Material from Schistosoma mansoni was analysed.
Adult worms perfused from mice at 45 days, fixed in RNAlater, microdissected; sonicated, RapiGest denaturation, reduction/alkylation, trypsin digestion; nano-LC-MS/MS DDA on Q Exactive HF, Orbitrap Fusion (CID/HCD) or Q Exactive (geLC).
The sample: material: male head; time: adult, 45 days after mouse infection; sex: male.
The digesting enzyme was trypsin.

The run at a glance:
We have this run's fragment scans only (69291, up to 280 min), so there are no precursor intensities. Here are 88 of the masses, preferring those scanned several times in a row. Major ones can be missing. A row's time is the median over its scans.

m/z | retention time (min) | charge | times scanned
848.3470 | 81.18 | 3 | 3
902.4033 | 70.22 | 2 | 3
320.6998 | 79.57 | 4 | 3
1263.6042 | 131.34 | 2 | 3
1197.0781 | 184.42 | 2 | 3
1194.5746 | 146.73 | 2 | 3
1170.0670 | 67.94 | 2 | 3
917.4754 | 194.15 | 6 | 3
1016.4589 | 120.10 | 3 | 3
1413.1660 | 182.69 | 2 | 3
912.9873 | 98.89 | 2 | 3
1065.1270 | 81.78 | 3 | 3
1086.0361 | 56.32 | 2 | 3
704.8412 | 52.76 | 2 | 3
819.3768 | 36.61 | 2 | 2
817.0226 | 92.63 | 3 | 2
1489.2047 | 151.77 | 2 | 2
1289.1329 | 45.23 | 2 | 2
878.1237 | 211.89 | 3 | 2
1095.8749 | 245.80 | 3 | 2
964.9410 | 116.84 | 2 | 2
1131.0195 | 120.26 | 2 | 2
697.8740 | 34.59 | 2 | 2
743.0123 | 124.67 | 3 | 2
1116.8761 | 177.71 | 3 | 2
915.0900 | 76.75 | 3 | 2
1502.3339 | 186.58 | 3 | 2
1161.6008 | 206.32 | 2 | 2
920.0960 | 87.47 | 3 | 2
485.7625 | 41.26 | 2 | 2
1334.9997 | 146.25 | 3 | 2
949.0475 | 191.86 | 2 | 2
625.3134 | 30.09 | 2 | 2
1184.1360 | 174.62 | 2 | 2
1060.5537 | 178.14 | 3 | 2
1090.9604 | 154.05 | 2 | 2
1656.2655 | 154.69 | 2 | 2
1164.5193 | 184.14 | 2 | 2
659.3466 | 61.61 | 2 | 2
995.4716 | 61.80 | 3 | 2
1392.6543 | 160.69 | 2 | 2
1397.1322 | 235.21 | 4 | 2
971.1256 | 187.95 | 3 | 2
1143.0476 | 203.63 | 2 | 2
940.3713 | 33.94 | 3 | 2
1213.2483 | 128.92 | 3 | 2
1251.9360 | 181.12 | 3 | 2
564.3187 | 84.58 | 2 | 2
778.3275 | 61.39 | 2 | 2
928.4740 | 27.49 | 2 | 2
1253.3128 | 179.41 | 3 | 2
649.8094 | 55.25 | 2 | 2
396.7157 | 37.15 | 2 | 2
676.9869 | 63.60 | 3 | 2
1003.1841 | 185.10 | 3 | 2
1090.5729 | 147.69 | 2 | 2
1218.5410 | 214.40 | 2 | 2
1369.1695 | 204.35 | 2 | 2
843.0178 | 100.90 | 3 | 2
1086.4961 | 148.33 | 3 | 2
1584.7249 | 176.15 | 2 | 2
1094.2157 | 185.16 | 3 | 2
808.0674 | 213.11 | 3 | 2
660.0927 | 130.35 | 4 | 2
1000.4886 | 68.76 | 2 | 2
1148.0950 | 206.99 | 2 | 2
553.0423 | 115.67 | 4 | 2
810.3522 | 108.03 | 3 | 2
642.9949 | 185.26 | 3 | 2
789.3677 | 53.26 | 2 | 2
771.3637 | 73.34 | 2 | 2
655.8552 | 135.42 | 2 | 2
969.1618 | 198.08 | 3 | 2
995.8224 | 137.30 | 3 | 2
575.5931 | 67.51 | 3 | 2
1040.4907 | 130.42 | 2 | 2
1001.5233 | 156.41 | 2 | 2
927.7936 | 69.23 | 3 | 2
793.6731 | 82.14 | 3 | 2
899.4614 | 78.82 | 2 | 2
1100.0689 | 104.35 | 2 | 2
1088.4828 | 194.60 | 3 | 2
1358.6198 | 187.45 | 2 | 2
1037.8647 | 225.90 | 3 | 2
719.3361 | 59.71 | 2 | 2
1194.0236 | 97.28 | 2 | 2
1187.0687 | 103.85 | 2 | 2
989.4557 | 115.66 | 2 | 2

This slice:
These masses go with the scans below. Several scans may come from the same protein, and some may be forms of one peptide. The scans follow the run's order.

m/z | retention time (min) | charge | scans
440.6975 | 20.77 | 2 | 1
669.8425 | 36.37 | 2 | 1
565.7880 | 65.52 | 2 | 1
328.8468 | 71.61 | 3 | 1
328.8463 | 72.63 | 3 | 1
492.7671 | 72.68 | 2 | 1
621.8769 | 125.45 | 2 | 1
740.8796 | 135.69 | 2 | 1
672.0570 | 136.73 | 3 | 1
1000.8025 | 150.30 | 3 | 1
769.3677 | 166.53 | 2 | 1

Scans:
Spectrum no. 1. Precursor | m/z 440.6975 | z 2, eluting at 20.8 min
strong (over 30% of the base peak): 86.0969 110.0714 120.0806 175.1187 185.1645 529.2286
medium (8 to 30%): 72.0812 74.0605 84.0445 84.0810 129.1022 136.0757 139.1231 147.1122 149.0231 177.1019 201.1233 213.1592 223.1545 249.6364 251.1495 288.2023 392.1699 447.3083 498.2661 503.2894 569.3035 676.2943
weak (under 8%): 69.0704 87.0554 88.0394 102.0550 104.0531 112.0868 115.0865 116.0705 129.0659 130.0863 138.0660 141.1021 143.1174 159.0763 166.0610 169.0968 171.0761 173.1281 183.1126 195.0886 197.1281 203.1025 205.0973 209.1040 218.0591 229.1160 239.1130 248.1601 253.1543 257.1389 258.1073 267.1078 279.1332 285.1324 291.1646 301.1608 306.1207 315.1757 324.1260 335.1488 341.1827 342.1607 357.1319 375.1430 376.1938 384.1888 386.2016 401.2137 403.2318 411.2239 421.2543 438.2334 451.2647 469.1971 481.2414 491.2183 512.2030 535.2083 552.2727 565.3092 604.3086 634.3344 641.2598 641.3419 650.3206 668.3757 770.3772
Peptide candidates:
1) GFFHGC[Carbamidomethyl]R 98%
Source protein: Citrate transport protein (A0A5K4EQY2)
Fragment annotation: {"imm H": 110.07, "imm R-NH3": 112.09, "imm F": 120.08, "y1": 175.12, "a2": 177.10, "b2": 205.10, "y2": 335.15, "y3-NH3": 375.14, "y3": 392.17, "y4-NH3": 512.20, "y4": 529.23, "y5": 676.29}

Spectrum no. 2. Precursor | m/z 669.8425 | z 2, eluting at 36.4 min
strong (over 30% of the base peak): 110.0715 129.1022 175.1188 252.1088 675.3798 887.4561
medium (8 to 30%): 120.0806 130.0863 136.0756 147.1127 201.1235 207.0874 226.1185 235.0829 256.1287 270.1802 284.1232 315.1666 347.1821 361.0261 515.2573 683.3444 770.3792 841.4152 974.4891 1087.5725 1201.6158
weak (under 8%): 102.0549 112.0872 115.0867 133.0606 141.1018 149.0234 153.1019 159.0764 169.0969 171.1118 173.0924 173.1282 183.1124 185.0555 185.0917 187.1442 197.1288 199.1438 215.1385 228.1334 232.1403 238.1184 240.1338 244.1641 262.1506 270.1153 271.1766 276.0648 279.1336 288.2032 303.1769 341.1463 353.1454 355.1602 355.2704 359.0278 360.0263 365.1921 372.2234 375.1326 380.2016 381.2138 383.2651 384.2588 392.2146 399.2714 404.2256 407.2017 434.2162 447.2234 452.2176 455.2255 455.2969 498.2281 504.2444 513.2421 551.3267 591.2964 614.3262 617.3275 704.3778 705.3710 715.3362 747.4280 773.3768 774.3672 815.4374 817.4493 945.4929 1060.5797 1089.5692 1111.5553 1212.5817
Peptide candidates:
1) HNLSPDGTLTAGR 99%
Source protein: Citrate transport protein (A0A5K4EQY2)
Fragment annotation: {"imm H": 110.07, "imm R-NH3": 112.09, "y1": 175.12, "y2": 232.14, "b2-NH3": 235.08, "b2": 252.11, "y3": 303.18, "int. NLS": 315.17, "b3-H2O": 347.18, "b3": 365.19, "y4": 404.23, "b4-H2O": 434.22, "y7": 675.38, "y8-NH3": 773.38, "y9": 887.46, "y10": 974.49, "y11": 1087.57, "y12": 1201.62}

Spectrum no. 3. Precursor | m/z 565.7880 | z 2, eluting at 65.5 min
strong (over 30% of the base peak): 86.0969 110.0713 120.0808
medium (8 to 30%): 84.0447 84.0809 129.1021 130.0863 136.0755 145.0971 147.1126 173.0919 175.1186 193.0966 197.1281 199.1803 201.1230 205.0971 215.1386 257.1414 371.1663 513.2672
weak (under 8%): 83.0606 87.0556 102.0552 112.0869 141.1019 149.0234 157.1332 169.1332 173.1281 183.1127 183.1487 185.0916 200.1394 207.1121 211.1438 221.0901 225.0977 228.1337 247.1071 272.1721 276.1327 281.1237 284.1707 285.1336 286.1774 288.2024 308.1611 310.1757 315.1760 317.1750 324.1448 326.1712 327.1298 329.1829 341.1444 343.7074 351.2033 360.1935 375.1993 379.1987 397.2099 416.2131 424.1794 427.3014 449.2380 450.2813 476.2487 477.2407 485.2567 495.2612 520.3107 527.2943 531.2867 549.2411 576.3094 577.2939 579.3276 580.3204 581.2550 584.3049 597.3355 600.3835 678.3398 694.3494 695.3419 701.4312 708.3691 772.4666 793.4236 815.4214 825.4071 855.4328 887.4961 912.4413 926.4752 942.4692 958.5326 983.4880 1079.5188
Peptide candidates:
1) FGAFEEFKR 90%
Source protein: Citrate transport protein (A0A5K4EQY2)
Fragment annotation: {"imm E-H2O": 84.04, "imm K-NH3": 84.08, "imm E": 102.06, "imm R-NH3": 112.09, "imm F": 120.08, "y1": 175.12, "b2": 205.10, "b3": 276.13, "y3": 450.28, "y4": 579.33, "y5": 708.37, "y6": 855.43, "y7": 926.48, "y8": 983.49}

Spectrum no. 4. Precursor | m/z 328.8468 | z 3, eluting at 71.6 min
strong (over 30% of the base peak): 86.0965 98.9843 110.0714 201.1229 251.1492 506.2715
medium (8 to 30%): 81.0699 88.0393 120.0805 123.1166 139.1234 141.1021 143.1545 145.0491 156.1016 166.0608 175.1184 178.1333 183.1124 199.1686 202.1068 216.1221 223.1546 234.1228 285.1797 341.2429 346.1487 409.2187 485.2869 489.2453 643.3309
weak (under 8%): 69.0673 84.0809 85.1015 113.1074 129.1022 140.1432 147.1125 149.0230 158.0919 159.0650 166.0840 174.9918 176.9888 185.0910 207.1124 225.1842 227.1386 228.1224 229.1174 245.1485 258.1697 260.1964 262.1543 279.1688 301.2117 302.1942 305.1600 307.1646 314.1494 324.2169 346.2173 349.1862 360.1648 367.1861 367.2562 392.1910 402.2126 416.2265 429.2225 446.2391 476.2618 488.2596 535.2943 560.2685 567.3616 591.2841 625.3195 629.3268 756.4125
Peptide candidates:
1) DLLHPSFR 99%
Source protein: Putative 40s ribosomal protein S27 (G4VN01)
Fragment annotation: {"imm L/I": 86.10, "a1": 88.04, "imm H": 110.07, "imm F": 120.08, "y1-NH3": 158.09, "y1": 175.12, "int. PS": 185.09, "a2": 201.12, "int. LH-CO": 223.15, "b2": 229.12, "int. LH": 251.15, "y2-NH3": 305.16, "y3-NH3": 392.19, "y3": 409.22, "y4-H2O": 488.26, "y4-NH3": 489.25, "y4": 506.27, "y5-H2O": 625.32, "y5": 643.33, "y6": 756.41}

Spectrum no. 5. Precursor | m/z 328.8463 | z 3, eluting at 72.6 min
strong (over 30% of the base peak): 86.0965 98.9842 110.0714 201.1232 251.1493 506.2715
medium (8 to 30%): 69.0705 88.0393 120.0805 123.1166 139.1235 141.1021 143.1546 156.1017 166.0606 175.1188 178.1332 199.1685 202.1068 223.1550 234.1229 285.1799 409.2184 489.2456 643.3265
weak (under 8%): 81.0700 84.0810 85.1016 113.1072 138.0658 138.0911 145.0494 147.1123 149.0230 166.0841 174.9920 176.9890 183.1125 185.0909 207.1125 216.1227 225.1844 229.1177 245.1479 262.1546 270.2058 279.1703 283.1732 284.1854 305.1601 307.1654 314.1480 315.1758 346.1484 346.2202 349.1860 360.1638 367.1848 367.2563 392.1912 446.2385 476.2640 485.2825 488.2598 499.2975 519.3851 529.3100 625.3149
The same precursor as scan 4. Shared peaks include scan 4's b2, y1, y3, y4 and y5.
Peptide candidates:
1) DLLHPSFR 98%
Source protein: Putative 40s ribosomal protein S27 (G4VN01)
Fragment annotation: {"imm L/I": 86.10, "a1": 88.04, "imm H": 110.07, "imm F": 120.08, "y1": 175.12, "int. PS": 185.09, "a2": 201.12, "int. LH-CO": 223.16, "b2": 229.12, "int. LH": 251.15, "y2-NH3": 305.16, "y3-NH3": 392.19, "y3": 409.22, "y4-H2O": 488.26, "y4-NH3": 489.25, "y4": 506.27, "y5-H2O": 625.31, "y5": 643.33}

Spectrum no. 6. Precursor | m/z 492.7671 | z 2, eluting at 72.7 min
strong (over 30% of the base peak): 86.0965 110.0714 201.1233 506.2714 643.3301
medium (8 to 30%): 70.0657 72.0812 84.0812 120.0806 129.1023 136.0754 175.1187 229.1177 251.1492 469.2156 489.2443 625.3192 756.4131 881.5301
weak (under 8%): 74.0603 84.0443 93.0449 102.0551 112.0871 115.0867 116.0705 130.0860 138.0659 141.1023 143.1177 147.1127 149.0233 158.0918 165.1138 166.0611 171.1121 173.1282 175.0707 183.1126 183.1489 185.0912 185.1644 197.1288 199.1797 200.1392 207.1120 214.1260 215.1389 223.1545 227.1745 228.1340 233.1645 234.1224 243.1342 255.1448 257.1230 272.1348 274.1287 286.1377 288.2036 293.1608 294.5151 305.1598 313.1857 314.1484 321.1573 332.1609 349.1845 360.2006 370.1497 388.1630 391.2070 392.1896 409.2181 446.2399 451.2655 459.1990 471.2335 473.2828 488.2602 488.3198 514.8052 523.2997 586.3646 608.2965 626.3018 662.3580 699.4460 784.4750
Same neutral mass as scan 4, at another charge. Shared peaks include scan 4's b2, y1, y3, y4, y5 and y6.
Peptide candidates:
1) DLLHPSFR 99%
Source protein: Putative 40s ribosomal protein S27 (G4VN01)
Fragment annotation: {"imm P": 70.07, "imm L/I": 86.10, "imm H": 110.07, "imm R-NH3": 112.09, "imm F": 120.08, "y1-NH3": 158.09, "y1": 175.12, "int. PS": 185.09, "int. LL-CO": 199.18, "a2": 201.12, "int. LH-CO": 223.15, "int. LL": 227.17, "b2": 229.12, "int. LH": 251.15, "y2-NH3": 305.16, "int. PSF-H2O": 314.15, "int. PSF": 332.16, "y3-H2O": 391.21, "y3-NH3": 392.19, "y3": 409.22, "int. HPSF": 469.22, "y4-H2O": 488.26, "y4-NH3": 489.24, "y4": 506.27, "y5-H2O": 625.32, "y5-NH3": 626.30, "y5": 643.33, "y6": 756.41}
Another precursor seems to contribute: GVEIILANR/2 at m/z 492.79, with b3 286.14, y3 360.20, y4 473.28, y5 586.36, y6 699.45

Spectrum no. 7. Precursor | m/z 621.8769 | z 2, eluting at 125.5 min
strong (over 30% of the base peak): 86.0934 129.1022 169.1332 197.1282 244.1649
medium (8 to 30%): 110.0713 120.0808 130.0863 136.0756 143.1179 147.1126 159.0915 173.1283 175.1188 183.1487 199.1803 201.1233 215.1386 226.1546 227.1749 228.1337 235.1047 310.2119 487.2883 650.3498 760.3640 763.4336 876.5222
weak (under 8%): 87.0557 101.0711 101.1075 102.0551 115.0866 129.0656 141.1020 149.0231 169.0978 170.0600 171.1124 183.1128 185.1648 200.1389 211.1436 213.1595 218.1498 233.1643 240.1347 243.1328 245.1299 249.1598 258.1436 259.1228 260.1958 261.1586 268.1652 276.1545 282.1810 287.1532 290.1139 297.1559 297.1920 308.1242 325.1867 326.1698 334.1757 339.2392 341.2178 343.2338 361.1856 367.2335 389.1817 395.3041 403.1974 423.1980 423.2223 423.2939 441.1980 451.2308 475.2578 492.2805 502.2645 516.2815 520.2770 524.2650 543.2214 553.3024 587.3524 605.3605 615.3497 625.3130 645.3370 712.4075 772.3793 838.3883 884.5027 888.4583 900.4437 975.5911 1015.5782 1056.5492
Peptide candidates:
1) GLPVLLYGSVPK 99%
Source protein: Citrate transport protein (A0A5K4EQY2)
Fragment annotation: {"imm K": 101.11, "y1-H2O": 129.10, "y1-NH3": 130.09, "imm Y": 136.08, "a2": 143.12, "y1": 147.11, "b2": 171.11, "y2-H2O": 226.15, "y2": 244.16, "b3": 268.17, "int. YGS-H2O": 290.11, "int. YGS": 308.12, "int. LPV": 310.21, "int. LYG": 334.18, "a4": 339.24, "y3": 343.23, "b4": 367.23, "int. LPVL": 423.29, "y5": 487.29, "y6": 650.35, "y7": 763.43, "y8": 876.52, "y9": 975.59}

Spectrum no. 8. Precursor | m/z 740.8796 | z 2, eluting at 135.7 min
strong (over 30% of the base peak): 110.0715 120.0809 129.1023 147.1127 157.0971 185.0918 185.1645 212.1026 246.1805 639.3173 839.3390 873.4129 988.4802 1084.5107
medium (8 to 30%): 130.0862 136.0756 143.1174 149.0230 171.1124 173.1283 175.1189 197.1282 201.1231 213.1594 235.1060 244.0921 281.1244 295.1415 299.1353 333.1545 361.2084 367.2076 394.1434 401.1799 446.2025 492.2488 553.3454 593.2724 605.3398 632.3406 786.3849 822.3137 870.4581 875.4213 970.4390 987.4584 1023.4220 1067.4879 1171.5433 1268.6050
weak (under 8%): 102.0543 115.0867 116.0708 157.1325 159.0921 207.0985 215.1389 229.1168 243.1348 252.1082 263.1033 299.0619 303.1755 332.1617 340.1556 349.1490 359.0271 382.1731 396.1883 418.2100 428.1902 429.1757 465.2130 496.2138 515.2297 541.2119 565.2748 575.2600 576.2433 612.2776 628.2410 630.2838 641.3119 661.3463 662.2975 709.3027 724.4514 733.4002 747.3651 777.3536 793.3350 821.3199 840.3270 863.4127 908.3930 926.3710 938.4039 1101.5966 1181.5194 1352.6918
Peptide candidates:
1) LVPSPNSFFMDVK 99%
Source protein: Putative 40s ribosomal protein S27 (G4VN01)
Fragment annotation: {"imm F": 120.08, "y1-H2O": 129.10, "y1-NH3": 130.09, "y1": 147.11, "a2": 185.16, "b2": 213.16, "y2": 246.18, "int. SPN-H2O": 281.12, "int. SPN": 299.14, "int. NSF": 349.15, "y3": 361.21, "int. SFF": 382.17, "int. FMD": 394.14, "int. PSPN": 396.19, "int. PNSF": 446.20, "y4": 492.25, "int. FFMD": 541.21, "int. PNSFF": 593.27, "int. PSPNSF": 630.28, "y5": 639.32, "y6": 786.38, "y7": 873.41, "y8-NH3": 970.44, "y8": 987.46, "y9-NH3": 1067.49, "y9": 1084.51, "y10": 1171.54, "y11": 1268.61}

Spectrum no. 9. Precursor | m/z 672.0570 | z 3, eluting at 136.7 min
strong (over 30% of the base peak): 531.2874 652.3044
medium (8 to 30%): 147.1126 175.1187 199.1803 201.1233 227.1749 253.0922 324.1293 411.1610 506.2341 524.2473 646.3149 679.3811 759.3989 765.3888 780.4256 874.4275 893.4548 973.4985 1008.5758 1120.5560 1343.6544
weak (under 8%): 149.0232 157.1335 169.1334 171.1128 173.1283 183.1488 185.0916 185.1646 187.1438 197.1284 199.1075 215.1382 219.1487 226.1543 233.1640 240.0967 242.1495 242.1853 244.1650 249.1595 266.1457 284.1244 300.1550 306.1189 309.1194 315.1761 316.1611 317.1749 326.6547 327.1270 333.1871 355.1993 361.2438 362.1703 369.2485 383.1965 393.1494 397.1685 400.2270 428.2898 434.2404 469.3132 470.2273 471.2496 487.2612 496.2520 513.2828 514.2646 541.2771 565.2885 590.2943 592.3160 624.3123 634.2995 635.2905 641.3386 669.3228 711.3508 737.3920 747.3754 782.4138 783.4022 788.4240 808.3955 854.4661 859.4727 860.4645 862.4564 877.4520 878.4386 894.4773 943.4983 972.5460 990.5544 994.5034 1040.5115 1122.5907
Peptide candidates:
1) IILKPSPDSGLLTGFNTLK 90%
Source protein: Isochorismatase family protein, putative (G4LYG9)
Fragment annotation: {"y1": 147.11, "a2": 199.18, "b2": 227.17, "y2-H2O": 242.19, "y3": 361.24, "y6": 679.38, "y15-NH3++": 765.39, "y7": 780.43, "b10-H2O": 990.55, "b10": 1008.58}

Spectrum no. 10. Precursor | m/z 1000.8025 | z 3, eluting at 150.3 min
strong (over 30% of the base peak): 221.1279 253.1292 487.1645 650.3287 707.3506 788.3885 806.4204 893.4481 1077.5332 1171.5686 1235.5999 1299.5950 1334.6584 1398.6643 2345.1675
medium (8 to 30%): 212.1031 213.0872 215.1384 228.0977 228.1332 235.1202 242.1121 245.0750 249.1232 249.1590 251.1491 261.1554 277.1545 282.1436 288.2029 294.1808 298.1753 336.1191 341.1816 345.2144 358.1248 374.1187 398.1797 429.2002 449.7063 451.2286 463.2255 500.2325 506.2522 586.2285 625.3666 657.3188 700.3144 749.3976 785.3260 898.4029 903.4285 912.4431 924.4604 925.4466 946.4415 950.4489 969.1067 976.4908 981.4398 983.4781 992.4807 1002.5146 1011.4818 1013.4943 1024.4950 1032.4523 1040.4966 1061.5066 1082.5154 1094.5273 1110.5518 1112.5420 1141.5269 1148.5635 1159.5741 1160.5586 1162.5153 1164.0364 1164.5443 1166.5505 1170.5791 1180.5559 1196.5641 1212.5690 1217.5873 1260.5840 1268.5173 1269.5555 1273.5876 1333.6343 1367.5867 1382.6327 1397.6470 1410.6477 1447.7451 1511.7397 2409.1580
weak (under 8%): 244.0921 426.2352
Peptide candidates: unidentified

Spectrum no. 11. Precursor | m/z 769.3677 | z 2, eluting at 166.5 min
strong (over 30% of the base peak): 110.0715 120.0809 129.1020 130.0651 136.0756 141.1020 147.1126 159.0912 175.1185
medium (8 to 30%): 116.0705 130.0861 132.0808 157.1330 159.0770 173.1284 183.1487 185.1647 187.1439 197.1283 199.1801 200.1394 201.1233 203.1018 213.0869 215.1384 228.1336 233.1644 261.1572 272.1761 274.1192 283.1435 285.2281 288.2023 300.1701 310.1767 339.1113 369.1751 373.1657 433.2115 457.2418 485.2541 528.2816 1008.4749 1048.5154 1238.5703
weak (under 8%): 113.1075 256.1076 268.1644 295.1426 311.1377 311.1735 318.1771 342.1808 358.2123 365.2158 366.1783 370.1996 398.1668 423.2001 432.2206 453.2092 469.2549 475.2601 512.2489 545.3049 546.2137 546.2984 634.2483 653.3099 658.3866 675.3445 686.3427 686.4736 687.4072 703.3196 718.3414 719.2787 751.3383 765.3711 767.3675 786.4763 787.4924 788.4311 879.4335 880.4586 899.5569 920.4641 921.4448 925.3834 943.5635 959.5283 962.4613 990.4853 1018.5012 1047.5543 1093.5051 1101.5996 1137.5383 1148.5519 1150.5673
Peptide candidates:
1) IWTEEGFFAFYK 99%
Source protein: Citrate transport protein (A0A5K4EQY2)
Fragment annotation: {"imm F": 120.08, "y1-H2O": 129.10, "y1-NH3": 130.09, "imm Y": 136.08, "y1": 147.11, "imm W": 159.09, "a2": 272.18, "b2": 300.17, "y2": 310.18, "int. FFA": 366.18, "int. GFFA": 423.20, "y3": 457.24, "b4-H2O": 512.25, "y4": 528.28, "y5": 675.34, "y7": 879.43, "y8-H2O": 990.49, "y8": 1008.47, "y9": 1137.54, "y10": 1238.57}

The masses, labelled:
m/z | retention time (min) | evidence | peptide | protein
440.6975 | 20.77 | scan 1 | GFFHGC[Carbamidomethyl]R | Citrate transport protein (A0A5K4EQY2)
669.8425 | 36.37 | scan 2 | HNLSPDGTLTAGR | Citrate transport protein (A0A5K4EQY2)
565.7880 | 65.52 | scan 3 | FGAFEEFKR | Citrate transport protein (A0A5K4EQY2)
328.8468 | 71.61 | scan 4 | DLLHPSFR | Putative 40s ribosomal protein S27 (G4VN01)
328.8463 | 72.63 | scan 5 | DLLHPSFR | Putative 40s ribosomal protein S27 (G4VN01)
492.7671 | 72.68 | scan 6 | DLLHPSFR | Putative 40s ribosomal protein S27 (G4VN01)
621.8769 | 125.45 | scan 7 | GLPVLLYGSVPK | Citrate transport protein (A0A5K4EQY2)
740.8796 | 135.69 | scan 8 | LVPSPNSFFMDVK | Putative 40s ribosomal protein S27 (G4VN01)
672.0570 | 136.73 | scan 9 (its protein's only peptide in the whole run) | IILKPSPDSGLLTGFNTLK | Isochorismatase family protein, putative (G4LYG9) (rests on one peptide)
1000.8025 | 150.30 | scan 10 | unknown | -
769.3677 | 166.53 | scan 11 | IWTEEGFFAFYK | Citrate transport protein (A0A5K4EQY2)

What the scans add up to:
- Scans 1, 2, 3, 7 and 11: 5 peptides of Citrate transport protein (A0A5K4EQY2). These scans cover residues 88-99, 104-125, 165-171 and 272-283 of its 319 residues.
- Scans 4, 5, 6 and 8: 2 peptides of Putative 40s ribosomal protein S27 (G4VN01). These scans cover residues 6-13 and 24-36 of its 84 residues.